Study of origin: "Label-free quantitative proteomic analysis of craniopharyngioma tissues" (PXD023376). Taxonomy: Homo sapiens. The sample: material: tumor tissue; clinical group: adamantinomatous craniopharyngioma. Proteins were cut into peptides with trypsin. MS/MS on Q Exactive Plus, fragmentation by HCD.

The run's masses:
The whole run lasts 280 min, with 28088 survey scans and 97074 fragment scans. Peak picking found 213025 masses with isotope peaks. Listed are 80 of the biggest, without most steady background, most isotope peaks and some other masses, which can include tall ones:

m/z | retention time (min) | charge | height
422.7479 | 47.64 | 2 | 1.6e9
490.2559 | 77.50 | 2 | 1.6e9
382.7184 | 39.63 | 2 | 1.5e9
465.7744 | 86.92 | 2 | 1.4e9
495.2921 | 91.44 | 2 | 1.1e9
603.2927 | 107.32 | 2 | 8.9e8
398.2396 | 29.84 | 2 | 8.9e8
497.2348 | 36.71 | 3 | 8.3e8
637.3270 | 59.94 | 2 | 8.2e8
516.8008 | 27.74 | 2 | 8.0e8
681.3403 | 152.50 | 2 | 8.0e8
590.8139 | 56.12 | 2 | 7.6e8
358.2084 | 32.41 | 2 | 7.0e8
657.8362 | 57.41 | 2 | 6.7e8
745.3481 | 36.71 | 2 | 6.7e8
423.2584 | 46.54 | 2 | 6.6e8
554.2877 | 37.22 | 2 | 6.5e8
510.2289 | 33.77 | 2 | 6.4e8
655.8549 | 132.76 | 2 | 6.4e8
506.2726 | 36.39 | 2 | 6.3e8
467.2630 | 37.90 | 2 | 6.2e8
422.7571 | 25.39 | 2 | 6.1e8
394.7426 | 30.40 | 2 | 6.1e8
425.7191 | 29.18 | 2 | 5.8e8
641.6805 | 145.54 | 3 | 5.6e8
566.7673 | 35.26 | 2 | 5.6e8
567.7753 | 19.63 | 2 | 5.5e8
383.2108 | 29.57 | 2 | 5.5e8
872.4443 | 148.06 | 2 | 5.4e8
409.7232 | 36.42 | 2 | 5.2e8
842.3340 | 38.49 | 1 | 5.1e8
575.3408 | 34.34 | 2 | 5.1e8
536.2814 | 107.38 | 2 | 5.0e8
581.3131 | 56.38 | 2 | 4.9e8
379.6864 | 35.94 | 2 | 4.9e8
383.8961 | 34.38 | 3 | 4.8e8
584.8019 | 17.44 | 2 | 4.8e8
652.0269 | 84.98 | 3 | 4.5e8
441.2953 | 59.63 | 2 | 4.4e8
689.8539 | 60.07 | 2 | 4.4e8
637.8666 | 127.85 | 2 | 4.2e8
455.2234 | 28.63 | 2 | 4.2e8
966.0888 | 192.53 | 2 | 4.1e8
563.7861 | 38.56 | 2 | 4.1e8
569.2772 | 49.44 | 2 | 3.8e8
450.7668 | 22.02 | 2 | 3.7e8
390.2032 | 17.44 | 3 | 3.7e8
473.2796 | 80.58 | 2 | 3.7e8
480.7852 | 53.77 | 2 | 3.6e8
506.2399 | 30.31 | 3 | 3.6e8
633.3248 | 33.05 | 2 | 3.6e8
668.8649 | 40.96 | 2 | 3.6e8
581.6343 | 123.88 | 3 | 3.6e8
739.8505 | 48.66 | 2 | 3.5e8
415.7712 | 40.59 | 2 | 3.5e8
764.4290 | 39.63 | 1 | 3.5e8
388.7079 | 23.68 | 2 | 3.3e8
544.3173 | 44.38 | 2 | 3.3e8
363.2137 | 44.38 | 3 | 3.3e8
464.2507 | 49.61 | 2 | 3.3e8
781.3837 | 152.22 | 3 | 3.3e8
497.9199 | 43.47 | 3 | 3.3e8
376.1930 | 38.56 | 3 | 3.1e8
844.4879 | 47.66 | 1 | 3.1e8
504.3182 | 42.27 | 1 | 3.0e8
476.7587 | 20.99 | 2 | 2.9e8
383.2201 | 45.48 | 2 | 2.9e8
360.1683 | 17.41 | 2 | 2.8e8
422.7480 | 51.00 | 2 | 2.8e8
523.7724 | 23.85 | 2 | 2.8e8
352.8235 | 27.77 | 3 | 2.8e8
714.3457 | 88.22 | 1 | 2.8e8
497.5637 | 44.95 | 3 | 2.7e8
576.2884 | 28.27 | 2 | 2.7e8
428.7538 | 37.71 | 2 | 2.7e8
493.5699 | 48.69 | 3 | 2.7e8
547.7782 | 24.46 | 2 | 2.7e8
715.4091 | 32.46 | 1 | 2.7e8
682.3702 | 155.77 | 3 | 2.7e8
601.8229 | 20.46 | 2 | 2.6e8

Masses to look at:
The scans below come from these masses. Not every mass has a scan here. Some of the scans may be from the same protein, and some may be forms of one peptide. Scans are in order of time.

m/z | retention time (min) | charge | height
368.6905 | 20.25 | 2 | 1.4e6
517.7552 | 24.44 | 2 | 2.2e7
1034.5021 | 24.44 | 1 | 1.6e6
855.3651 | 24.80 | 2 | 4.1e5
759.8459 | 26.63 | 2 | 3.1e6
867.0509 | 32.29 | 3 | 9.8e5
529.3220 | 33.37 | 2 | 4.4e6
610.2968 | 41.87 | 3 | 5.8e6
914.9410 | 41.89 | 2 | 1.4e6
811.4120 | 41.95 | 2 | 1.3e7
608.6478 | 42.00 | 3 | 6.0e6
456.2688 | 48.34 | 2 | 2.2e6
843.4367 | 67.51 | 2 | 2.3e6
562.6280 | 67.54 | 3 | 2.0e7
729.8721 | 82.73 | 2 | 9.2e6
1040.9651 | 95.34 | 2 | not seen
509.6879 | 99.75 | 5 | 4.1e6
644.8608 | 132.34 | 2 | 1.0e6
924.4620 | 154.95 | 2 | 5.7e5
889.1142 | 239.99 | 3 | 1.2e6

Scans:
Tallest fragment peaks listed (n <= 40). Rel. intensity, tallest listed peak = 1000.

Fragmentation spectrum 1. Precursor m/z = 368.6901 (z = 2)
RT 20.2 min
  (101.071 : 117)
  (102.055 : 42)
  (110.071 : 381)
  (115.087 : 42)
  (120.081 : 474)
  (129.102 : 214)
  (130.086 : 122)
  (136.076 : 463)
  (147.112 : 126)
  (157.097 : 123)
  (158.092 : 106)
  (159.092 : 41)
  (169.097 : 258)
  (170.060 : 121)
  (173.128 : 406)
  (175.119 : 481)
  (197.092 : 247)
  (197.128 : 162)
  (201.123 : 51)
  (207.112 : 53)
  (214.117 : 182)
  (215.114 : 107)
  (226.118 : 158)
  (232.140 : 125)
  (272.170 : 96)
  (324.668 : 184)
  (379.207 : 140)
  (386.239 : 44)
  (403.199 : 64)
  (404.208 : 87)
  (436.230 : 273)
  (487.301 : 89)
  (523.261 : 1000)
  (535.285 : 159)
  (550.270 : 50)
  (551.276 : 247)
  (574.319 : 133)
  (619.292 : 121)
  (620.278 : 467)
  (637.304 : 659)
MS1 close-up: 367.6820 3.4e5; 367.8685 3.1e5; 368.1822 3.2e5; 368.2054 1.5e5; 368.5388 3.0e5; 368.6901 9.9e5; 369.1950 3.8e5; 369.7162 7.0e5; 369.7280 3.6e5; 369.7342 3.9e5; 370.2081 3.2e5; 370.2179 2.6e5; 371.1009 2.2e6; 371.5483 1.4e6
Explained peaks: y1 +R 175.119, y2 +G 232.140, y3 +F 379.207, y4 +G 436.230, y5 +S 523.261, y6 +N 637.304, b2 +VN 214.117, y1-NH3 158.092, y2-NH3 215.114, y6-H2O 619.292, y6-NH3 620.278, b2-NH3 197.092, imm(F) 120.081
Leading candidate: VNSGFGR - 0.99
From: Heat shock 70 kDa protein 13 (HSPA13, P48723)

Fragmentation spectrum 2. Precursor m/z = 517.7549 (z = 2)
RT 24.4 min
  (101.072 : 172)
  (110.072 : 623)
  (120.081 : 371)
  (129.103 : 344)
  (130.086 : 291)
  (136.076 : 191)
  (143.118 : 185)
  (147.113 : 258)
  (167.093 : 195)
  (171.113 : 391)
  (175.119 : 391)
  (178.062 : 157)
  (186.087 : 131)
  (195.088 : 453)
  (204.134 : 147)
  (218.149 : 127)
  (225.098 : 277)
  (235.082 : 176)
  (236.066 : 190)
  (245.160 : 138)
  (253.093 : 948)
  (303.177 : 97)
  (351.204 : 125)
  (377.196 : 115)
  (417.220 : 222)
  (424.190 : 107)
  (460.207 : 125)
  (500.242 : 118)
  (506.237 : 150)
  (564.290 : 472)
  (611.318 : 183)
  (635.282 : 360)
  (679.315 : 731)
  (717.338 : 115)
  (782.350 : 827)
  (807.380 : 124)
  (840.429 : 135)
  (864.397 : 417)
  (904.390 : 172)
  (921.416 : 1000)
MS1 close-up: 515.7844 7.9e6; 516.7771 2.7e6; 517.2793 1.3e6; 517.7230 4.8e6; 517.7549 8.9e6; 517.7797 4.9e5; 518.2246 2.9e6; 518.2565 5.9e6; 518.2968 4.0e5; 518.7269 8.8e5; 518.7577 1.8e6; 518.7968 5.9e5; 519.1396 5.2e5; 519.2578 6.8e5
Explained peaks: y1 +R 175.119, y2 +Q 303.177, y3 +N 417.220, y4 +F 564.290, y5 +D 679.315, y6 +Q 807.380, y7 +G 864.397, y8 +G 921.416, b2 +LG 171.113, y7-NH3^2 424.190, y8-NH3 904.390, a2 143.118, imm(Q) 101.072, imm(F) 120.081
Leading candidate: LGGQDFNQR - 0.99
From: Heat shock 70 kDa protein 13 (HSPA13, P48723)

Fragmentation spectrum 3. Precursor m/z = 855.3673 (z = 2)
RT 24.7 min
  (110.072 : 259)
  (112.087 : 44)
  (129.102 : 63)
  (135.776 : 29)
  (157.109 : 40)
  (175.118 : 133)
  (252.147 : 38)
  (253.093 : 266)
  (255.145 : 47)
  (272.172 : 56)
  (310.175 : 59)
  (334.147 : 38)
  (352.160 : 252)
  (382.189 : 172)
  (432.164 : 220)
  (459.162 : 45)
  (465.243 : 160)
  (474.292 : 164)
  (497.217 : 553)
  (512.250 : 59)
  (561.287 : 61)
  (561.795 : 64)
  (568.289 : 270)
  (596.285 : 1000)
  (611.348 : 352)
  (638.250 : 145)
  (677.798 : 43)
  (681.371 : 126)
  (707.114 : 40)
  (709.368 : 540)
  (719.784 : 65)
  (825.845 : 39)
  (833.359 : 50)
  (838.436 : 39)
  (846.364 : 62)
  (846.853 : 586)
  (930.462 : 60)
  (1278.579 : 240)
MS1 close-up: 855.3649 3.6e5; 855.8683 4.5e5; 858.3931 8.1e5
Explained peaks: y1 +R 175.118, y2 +P 272.172, y8 930.462, y11 +TC[Carbamidomethyl]S 1278.579, b3 +RC[Carbamidomethyl]D 432.164, b11^2 638.250, b12^2 +Y 719.784, y1-H2O 157.109, y2-NH3 255.145, b8-NH3^2 459.162, parent-H2O^2 846.364, parent-NH3^2 846.853, imm(H) 110.072, imm(R-NH3) 112.087
Leading candidate: RC[Carbamidomethyl]DTC[Carbamidomethyl]SPGFHGYPR - 0.90
From: Laminin subunit alpha-5 (LAMA5, O15230)

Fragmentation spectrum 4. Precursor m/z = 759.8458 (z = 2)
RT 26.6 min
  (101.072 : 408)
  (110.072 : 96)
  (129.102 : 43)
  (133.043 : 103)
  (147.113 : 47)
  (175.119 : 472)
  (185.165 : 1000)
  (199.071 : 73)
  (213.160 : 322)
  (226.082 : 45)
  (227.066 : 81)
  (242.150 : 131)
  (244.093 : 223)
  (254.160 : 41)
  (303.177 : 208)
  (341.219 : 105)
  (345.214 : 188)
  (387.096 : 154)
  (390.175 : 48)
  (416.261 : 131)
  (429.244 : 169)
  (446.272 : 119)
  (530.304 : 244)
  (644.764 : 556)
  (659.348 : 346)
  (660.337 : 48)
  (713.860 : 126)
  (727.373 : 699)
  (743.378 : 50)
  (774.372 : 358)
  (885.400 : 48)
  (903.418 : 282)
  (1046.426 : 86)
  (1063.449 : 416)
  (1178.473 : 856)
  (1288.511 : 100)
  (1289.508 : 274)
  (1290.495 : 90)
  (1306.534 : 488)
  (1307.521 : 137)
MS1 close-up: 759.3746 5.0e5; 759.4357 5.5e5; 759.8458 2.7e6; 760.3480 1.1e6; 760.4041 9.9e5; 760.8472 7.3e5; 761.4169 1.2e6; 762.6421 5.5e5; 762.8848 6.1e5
Explained peaks: y1 +R 175.119, y2 +Q 303.177, y3 +I 416.261, y4 +N 530.304, y5 +E 659.348, y6 +D 774.372, y7 +E 903.418, y8 +C[Carbamidomethyl] 1063.449, y9 +D 1178.473, y10 +Q 1306.534, b2 +VI 213.160, b3 +Q 341.219, y7-H2O 885.400, y8-NH3 1046.426, y10-H2O 1288.511, y10-NH3 1289.508, y10-H2O^2 644.764, a2 185.165, int. IQ 242.150, int. QD 244.093, imm(Q) 101.072, imm(C(cam)) 133.043
Leading candidate: VIQDC[Carbamidomethyl]EDENIQR - 0.99
From: Integrin alpha-1 (ITGA1, P56199)

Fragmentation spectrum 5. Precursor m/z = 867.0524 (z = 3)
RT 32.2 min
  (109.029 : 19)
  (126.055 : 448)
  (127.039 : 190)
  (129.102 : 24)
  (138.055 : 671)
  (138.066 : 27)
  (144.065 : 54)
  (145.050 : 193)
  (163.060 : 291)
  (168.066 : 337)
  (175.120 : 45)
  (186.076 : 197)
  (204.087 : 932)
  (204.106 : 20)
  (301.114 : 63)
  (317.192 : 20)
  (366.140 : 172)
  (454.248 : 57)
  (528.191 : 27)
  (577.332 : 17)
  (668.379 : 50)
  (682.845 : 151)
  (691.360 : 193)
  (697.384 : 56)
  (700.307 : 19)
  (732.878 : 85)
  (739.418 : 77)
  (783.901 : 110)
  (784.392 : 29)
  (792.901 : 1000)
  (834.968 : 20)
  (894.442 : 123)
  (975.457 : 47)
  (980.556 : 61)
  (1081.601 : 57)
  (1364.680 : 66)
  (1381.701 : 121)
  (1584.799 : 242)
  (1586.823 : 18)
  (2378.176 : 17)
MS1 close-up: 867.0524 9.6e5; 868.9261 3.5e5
Explained peaks: y1 +R 175.120, y3 +AA 317.192, y4 +H 454.248, y6 +TL 668.379, y7 +A 739.418, y9 +LQ 980.556, y10 +T 1081.601, b3 +DNA 301.114, HexNAc fragment oxonium 138.055, HexNAc fragment oxonium 144.065, HexNAc-2H2O oxonium 168.066, HexNAc-H2O oxonium 186.076, HexNAc oxonium 204.087, HexHexNAc oxonium 366.140, Hex2HexNAc oxonium 528.191, Y0^2 691.360, Y1^2 792.901, Y2^2 894.442, Y3^2 975.457, Y0 1381.701, Y1 1584.799
Leading candidate: DN[Glycan:HexNAc2Hex5]ATLQATLHAAR with an M+1 precursor - 0.90
From: Laminin subunit alpha-5 (LAMA5, O15230)

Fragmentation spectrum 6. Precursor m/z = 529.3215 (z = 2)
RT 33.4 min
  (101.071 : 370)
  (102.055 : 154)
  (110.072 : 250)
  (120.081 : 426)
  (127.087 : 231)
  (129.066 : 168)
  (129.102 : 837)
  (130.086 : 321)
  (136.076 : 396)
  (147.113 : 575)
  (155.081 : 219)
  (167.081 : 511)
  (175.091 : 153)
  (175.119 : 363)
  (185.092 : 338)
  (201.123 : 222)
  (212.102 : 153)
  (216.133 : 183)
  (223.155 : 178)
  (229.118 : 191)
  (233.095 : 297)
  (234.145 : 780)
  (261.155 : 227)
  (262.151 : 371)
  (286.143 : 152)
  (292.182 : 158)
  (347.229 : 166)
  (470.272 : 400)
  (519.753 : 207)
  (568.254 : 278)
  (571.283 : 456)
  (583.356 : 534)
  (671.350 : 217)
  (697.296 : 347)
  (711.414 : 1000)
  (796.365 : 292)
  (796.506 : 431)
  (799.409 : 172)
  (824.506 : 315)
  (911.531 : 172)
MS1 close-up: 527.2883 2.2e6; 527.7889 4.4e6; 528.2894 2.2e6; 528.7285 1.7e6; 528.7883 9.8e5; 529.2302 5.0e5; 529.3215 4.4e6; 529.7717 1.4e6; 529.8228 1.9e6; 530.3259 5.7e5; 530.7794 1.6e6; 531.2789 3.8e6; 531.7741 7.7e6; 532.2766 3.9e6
Explained peaks: y1 +K 147.113, y2 +S 234.145, y3 +I 347.229, b4 470.272, b5 +I 583.356, b5^2 292.182, b6 +Q 711.414, b7 +I 824.506, b8 +S 911.531, y1-H2O 129.102, y1-NH3 130.086, y2-H2O 216.133, a7 796.506, imm(Q) 101.071, imm(E) 102.055
Leading candidate: RELAIQISK - 0.99
From: Integrin alpha-1 (ITGA1, P56199)

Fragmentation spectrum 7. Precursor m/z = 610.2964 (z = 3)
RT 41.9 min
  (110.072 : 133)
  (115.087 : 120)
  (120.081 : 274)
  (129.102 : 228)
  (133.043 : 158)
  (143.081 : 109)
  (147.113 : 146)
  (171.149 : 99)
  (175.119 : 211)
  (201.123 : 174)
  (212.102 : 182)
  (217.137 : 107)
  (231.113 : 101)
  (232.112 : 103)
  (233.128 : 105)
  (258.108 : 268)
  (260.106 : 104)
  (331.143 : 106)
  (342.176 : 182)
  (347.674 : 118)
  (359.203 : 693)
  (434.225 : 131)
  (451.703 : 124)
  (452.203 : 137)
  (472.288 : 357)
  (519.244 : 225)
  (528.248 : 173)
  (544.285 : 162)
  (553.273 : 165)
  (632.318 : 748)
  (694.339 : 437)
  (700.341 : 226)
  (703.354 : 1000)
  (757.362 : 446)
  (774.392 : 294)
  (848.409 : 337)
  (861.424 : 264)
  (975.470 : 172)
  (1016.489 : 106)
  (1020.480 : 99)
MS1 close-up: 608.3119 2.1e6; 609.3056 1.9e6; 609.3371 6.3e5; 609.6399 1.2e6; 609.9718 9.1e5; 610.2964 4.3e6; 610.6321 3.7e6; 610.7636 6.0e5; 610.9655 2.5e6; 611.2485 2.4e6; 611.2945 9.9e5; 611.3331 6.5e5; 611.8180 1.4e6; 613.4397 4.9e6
Explained peaks: y1 +R 175.119, y3 +PS 359.203, y4 +L 472.288, y5 +C[Carbamidomethyl] 632.318, y6 +A 703.354, y7 +A 774.392, y8 +S 861.424, y9 +N 975.470, b2 +IS 201.123, b6 553.273, b7 +F 700.341, b8 +G 757.362, b11^2 +PNS 528.248, y3-NH3 342.176, b11-H2O^2 519.244, int. AA-CO 115.087, int. AA 143.081, int. PN 212.102, imm(H) 110.072, imm(F) 120.081, imm(C(cam)) 133.043
Leading candidate: ISSHGAFGPNSAAC[Carbamidomethyl]LPSR - 0.99
From: Laminin subunit alpha-5 (LAMA5, O15230)

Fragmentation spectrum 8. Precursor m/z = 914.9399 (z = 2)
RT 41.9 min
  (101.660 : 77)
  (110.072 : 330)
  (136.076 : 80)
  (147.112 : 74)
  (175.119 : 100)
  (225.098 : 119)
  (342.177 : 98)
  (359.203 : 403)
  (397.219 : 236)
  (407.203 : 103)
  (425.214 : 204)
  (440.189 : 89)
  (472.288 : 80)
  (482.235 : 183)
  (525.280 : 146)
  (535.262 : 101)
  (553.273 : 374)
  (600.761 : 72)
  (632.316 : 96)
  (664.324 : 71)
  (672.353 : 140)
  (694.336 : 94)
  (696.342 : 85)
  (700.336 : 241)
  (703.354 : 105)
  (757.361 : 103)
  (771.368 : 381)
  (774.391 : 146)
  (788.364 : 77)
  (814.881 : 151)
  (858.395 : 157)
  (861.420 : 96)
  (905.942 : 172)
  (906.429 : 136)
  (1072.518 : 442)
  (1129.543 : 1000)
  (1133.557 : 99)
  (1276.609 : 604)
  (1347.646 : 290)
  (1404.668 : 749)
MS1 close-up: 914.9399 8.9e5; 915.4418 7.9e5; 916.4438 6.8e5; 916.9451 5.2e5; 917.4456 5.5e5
The same neutral mass as scan 7, at another charge and at about the same time. Shared peaks include scan 7's b8, y1, y3, y4, y5, y6, y7 and y8.
Explained peaks: y1 +R 175.119, y3 +PS 359.203, y4 +L 472.288, y5 +C[Carbamidomethyl] 632.316, y6 +A 703.354, y7 +A 774.391, y8 +S 861.420, y10 +PN 1072.518, y11 +G 1129.543, y12 +F 1276.609, y13 +A 1347.646, y14 +G 1404.668, y15^2 +H 771.368, y16^2 +S 814.881, y17^2 +S 858.395, b4 425.214, b5 +G 482.235, b6 +A 553.273, b7 +F 700.336, b8 +G 757.361, y3-NH3 342.177, b4-H2O 407.203, b6-H2O 535.262, a4 397.219, a6 525.280, parent-H2O^2 905.942, parent-NH3^2 906.429, int. SH 225.098, imm(H) 110.072
Leading candidate: ISSHGAFGPNSAAC[Carbamidomethyl]LPSR - 0.99
From: Laminin subunit alpha-5 (LAMA5, O15230)

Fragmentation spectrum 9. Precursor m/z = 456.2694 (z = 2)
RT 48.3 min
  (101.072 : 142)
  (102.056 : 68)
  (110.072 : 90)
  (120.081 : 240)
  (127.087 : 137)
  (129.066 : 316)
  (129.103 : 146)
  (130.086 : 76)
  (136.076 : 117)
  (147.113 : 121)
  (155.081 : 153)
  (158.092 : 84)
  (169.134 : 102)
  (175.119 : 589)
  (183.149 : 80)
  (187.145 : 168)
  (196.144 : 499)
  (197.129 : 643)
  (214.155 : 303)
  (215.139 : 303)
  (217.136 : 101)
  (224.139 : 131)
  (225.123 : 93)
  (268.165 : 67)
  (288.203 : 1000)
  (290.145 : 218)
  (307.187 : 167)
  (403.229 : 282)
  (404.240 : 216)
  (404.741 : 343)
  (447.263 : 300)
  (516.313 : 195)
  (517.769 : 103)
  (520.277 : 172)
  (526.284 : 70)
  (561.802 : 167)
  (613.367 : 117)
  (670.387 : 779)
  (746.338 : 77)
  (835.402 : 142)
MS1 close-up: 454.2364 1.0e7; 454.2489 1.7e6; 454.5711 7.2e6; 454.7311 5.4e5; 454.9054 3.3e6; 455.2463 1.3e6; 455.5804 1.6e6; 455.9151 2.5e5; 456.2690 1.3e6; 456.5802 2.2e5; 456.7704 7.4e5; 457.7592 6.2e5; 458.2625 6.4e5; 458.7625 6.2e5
Explained peaks: y1 +R 175.119, y2 +D 290.145, y3 +I 403.229, y4 +L 516.313, y5 +P 613.367, y5^2 307.187, y6 +G 670.387, y1-NH3 158.092, b2-H2O 224.139, b2-NH3 225.123, a1 101.072, a2 214.155, parent-H2O^2 447.263, int. IGP 268.165
Leading candidate: QIGPLIDR - 0.99
From: Teneurin-4 (TENM4, Q6N022) (or a close relative)

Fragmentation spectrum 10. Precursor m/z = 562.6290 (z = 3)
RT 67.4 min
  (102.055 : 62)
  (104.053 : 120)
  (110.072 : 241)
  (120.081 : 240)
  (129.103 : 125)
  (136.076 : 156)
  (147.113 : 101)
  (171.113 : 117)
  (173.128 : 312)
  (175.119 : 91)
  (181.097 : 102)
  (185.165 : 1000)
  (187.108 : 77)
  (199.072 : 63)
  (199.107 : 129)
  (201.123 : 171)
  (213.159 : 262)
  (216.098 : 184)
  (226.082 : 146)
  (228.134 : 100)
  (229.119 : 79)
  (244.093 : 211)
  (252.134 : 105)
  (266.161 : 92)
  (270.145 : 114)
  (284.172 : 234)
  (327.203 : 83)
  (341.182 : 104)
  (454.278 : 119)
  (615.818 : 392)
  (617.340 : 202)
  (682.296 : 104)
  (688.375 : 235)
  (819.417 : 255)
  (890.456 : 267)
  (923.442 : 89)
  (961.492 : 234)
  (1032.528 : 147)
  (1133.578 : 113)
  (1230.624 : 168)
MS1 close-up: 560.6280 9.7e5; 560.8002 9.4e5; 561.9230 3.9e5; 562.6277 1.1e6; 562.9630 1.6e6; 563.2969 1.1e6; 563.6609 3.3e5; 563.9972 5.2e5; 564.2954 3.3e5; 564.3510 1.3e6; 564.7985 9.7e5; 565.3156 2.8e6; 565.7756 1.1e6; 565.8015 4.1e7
Explained peaks: y1 +K 147.113, y2 +H 284.172, y4 +GL 454.278, y5 +Y 617.340, y6 +A 688.375, y7 +M 819.417, y8 +A 890.456, y9 +A 961.492, y10 +A 1032.528, y11 +T 1133.578, y12 +P 1230.624, y12^2 615.818, b2 +VI 213.159, b3 +N 327.203, y1-H2O 129.103, y2-H2O 266.161, a2 185.165, int. GL 171.113, int. PT-H2O 181.097, int. PT 199.107, int. NE-CO 216.098, int. NE-H2O 226.082, int. IN 228.134, int. NE 244.093, int. PTA-H2O 252.134, int. PTA 270.145, int. PTAA 341.182, imm(E) 102.055, imm(M) 104.053, imm(H) 110.072, imm(Y) 136.076
Leading candidate: VINEPTAAAMAYGLHK - 0.99
From: Heat shock 70 kDa protein 13 (HSPA13, P48723)

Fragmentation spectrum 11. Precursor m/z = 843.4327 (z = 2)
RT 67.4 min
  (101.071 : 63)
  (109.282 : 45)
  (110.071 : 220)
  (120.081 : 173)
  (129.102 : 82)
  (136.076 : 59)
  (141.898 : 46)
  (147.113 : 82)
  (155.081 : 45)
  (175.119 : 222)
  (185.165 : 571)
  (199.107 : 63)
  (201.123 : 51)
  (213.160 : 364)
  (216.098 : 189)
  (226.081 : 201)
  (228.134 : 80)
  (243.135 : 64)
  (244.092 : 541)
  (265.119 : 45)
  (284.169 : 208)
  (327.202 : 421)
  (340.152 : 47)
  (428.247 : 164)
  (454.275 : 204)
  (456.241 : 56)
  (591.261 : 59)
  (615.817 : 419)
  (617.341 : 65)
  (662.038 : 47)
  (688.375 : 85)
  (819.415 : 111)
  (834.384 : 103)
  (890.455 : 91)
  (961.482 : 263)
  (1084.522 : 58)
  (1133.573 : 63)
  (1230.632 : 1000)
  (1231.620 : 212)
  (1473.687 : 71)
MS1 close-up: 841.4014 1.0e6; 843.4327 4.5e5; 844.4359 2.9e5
The same neutral mass as scan 10, at another charge and at about the same time. Shared peaks include that scan's y5, y6, y7, y8, y9, y11, y12 and y12^2.
Explained peaks: y1 +K 147.113, y2 +H 284.169, y4 +GL 454.275, y5 +Y 617.341, y6 +A 688.375, y7 +M 819.415, y8 +A 890.455, y9 +A 961.482, y11 +TA 1133.573, y12 +P 1230.632, y12^2 615.817, y14 +NE 1473.687, b2 +VI 213.160, b3 +N 327.202, b4 +E 456.241, y1-H2O 129.102, a2 185.165, a4 428.247, int. PT 199.107, int. NE-CO 216.098, int. NE-H2O 226.081, int. IN 228.134, int. NE 244.092, imm(H) 110.071, imm(Y) 136.076
Leading candidate: VINEPTAAAMAYGLHK - 0.90
From: Heat shock 70 kDa protein 13 (HSPA13, P48723)

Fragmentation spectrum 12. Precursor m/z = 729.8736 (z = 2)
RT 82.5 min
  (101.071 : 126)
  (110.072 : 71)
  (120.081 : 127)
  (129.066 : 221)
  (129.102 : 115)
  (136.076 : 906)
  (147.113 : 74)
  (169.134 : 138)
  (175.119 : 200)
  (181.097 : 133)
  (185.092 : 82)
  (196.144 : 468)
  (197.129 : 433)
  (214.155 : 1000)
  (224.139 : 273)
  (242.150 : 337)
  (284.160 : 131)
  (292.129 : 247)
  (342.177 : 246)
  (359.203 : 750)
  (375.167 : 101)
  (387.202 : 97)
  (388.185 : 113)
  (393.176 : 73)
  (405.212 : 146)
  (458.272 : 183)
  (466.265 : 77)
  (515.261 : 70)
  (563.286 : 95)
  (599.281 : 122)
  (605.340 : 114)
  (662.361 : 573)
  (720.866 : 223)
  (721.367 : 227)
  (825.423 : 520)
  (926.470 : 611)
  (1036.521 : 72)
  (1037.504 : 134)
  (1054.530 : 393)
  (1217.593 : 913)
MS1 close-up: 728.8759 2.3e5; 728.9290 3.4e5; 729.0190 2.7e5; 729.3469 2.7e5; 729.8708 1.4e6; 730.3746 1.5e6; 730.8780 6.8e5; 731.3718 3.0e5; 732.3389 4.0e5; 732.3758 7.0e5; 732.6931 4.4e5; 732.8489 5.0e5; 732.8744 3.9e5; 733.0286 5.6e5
Explained peaks: y1 +R 175.119, y3 +PS 359.203, y4 +V 458.272, y5 +F 605.340, y6 +G 662.361, y7 +Y 825.423, y8 +T 926.470, y9 +Q 1054.530, y10 +Y 1217.593, b2 +QI 242.150, b3 +Y 405.212, y3-NH3 342.177, y9-H2O 1036.521, y9-NH3 1037.504, b2-H2O 224.139, b3-H2O 387.202, b3-NH3 388.185, b4-H2O 515.261, a1 101.071, a2 214.155, parent-H2O^2 720.866, int. VP-CO 169.134, int. PS 185.092, int. VP 197.129, int. VPS 284.160, int. YQ 292.129, int. YQT-H2O 375.167, int. YQT 393.176, imm(F) 120.081, imm(Y) 136.076, parent-H2O^2 13C 721.367
Leading candidate: QIYQTYGFVPSR - 0.99
From: Heat shock 70 kDa protein 13 (HSPA13, P48723)

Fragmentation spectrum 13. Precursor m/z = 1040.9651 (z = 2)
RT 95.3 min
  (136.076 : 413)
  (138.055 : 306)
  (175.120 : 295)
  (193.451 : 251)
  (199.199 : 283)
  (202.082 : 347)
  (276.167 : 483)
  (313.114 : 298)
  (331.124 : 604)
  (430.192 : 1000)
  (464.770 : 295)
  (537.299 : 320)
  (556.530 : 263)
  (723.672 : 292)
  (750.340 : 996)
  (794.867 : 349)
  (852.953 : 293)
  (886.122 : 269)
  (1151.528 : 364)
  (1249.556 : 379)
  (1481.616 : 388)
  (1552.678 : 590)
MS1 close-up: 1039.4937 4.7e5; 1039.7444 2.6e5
Explained peaks: y1 +R 175.120, y2 +T 276.167, y6 750.340, y9 +QC[Carbamidomethyl]L 1151.528, y13 1481.616, y14 +A 1552.678, b2 +NS 202.082, b3 +E 331.124, b4 +V 430.192, b3-H2O 313.114
Leading candidate: NSEVVAGTGDQC[Carbamidomethyl]LPFDDTR - 0.99
From: Teneurin-4 (TENM4, Q6N022)

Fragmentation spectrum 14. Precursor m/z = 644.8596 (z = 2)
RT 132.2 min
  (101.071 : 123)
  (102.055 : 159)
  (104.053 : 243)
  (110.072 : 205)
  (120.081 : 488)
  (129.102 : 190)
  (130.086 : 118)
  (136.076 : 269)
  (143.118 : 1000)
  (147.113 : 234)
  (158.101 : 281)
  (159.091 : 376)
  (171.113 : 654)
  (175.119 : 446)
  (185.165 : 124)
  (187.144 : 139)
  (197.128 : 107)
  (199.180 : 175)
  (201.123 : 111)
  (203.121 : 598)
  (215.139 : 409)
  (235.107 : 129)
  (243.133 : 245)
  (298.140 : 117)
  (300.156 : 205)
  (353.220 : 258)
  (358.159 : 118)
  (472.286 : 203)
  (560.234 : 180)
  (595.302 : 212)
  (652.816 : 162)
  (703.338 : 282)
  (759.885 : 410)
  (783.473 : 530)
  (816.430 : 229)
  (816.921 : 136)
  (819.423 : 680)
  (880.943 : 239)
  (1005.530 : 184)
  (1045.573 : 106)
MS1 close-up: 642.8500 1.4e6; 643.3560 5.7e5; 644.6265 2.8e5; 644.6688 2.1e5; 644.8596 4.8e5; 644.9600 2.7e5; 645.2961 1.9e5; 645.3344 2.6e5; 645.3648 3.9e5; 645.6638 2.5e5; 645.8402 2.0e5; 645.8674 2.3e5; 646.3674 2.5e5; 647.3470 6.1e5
Explained peaks: y1 +K 147.113, y7 819.423, y9 +SV 1005.530, b2 +AV 171.113, y1-H2O 129.102, y1-NH3 130.086, b4-H2O 353.220, a2 143.118, int. PAE 298.140, int. PAEFD 560.234, imm(E) 102.055, imm(F) 120.081
Leading candidate: AVISVPAEFDLK - 0.80 / other - 0.20
From: Heat shock 70 kDa protein 13 (HSPA13, P48723), if the peptide is right

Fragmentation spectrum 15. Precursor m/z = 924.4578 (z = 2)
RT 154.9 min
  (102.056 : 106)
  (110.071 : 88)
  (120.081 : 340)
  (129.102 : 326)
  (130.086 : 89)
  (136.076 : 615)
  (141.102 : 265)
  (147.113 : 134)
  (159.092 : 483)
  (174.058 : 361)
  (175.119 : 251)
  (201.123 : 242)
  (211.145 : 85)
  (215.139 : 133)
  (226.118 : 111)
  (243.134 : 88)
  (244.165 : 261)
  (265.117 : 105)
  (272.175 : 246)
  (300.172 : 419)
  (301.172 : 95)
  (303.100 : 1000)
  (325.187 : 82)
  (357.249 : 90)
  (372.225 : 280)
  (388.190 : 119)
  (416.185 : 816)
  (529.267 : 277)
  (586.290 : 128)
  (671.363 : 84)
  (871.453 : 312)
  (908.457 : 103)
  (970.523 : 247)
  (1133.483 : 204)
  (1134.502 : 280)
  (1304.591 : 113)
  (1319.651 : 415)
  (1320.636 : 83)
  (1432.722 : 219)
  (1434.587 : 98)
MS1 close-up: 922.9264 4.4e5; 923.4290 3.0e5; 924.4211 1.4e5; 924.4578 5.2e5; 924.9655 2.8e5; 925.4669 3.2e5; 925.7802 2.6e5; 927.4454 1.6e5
Explained peaks: y1 +K 147.113, y3 +PQ 372.225, y8 871.453, y9 +V 970.523, y12 +GEY 1319.651, y13 +L 1432.722, b1 +[Acetyl]-M 174.058, b2 +E 303.100, b3 +L 416.185, b4 +L 529.267, b5 +G 586.290, y1-H2O 129.102, y1-NH3 130.086, a3 388.190, int. EL-CO 215.139, int. PQ 226.118, int. EL 243.134, imm(E) 102.056, imm(Y) 136.076
Leading candidate: [Acetyl]-MELLGEYVGQEGKPQK - 0.90
From: EKC/KEOPS complex subunit GON7 (GON7, Q9BXV9)

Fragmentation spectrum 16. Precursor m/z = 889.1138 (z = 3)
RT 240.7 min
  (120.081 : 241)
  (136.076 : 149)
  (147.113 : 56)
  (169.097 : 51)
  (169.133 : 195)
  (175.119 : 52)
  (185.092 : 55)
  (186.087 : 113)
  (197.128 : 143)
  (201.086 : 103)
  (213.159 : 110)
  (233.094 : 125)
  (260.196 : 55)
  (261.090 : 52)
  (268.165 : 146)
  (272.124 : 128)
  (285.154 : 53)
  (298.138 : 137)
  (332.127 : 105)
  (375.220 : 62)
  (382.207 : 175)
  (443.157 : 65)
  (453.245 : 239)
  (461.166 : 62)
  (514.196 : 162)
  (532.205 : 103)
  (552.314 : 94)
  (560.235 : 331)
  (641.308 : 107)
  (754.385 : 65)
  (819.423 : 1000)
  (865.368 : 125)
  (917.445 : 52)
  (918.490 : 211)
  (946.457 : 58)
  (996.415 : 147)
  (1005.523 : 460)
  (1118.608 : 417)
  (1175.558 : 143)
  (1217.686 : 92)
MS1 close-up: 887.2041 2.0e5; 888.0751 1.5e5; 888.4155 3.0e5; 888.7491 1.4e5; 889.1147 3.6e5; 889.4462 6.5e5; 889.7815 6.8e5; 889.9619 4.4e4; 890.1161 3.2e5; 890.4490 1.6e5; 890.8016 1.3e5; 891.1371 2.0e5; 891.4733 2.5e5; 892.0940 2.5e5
Explained peaks: y1 +K 147.113, y2 +L 260.196, y3 +D 375.220, y7 819.423, y8 +V 918.490, y9 +S 1005.523, y10 +I 1118.608, y11 +V 1217.686, b2 +EM 261.090, b3 +A 332.127, b4 +E 461.166, b5 +A 532.205, b8 +YLG 865.368, b9 +M 996.415, b4-H2O 443.157, b5-H2O 514.196, a2 233.094, int. PA 169.097, int. PV-CO 169.133, int. AN 186.087, int. PV 197.128, int. AE 201.086, int. VI 213.159, int. PVA 268.165, int. AEA 272.124, int. VAN 285.154, int. PAE 298.138, int. PVAN 382.207, int. PVANA 453.245, int. PVANAV 552.314, int. PAEFD 560.235, imm(F) 120.081, imm(Y) 136.076
Leading candidate: EMAEAYLGMPVANAVISVPAEFDLK - 0.99
From: Heat shock 70 kDa protein 13 (HSPA13, P48723)

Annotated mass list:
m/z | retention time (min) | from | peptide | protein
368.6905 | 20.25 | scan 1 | VNSGFGR | HSPA13
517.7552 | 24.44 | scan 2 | LGGQDFNQR | HSPA13
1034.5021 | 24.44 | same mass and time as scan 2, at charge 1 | LGGQDFNQR | HSPA13
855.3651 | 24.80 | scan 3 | RC[Carbamidomethyl]DTC[Carbamidomethyl]SPGFHGYPR | LAMA5
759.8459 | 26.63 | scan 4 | VIQDC[Carbamidomethyl]EDENIQR | ITGA1
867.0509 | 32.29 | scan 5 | DN[Glycan:HexNAc2Hex5]ATLQATLHAAR with an M+1 precursor | LAMA5
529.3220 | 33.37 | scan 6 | RELAIQISK | ITGA1
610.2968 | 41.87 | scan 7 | ISSHGAFGPNSAAC[Carbamidomethyl]LPSR | LAMA5
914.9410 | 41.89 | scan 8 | ISSHGAFGPNSAAC[Carbamidomethyl]LPSR | LAMA5
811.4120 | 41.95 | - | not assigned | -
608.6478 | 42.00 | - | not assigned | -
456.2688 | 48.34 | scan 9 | QIGPLIDR | TENM4 (or a close relative)
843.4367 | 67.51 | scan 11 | VINEPTAAAMAYGLHK | HSPA13
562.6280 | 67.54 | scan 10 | VINEPTAAAMAYGLHK | HSPA13
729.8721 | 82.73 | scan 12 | QIYQTYGFVPSR | HSPA13
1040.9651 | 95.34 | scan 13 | NSEVVAGTGDQC[Carbamidomethyl]LPFDDTR | TENM4
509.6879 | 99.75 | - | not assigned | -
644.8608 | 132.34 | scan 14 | AVISVPAEFDLK (uncertain) | HSPA13, if the peptide is right
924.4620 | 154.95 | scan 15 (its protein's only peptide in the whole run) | [Acetyl]-MELLGEYVGQEGKPQK | GON7 (rests on one peptide)
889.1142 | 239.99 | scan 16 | EMAEAYLGMPVANAVISVPAEFDLK | HSPA13

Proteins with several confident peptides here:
- Scans 1, 2, 10, 11, 12 and 16: 5 peptides of Heat shock 70 kDa protein 13 (HSPA13, P48723). These scans cover residues 157-181, 200-215, 254-262, 270-281 and 341-347 of its 471 residues. Scan 14 may belong here too.
- Scans 3, 5, 7 and 8: 3 peptides of Laminin subunit alpha-5 (LAMA5, O15230). These scans cover residues 1207-1224, 1560-1573 and 2422-2434 of its 3695 residues.
- Scans 4 and 6: 2 peptides of Integrin alpha-1 (ITGA1, P56199). These scans cover residues 293-304 and 1125-1133 of its 1179 residues.
- Scans 9 and 13: 2 peptides of Teneurin-4 (TENM4, Q6N022). These scans cover residues 1317-1335 and 2059-2066 of its 2769 residues. 1 of the peptides could also come from a close relative.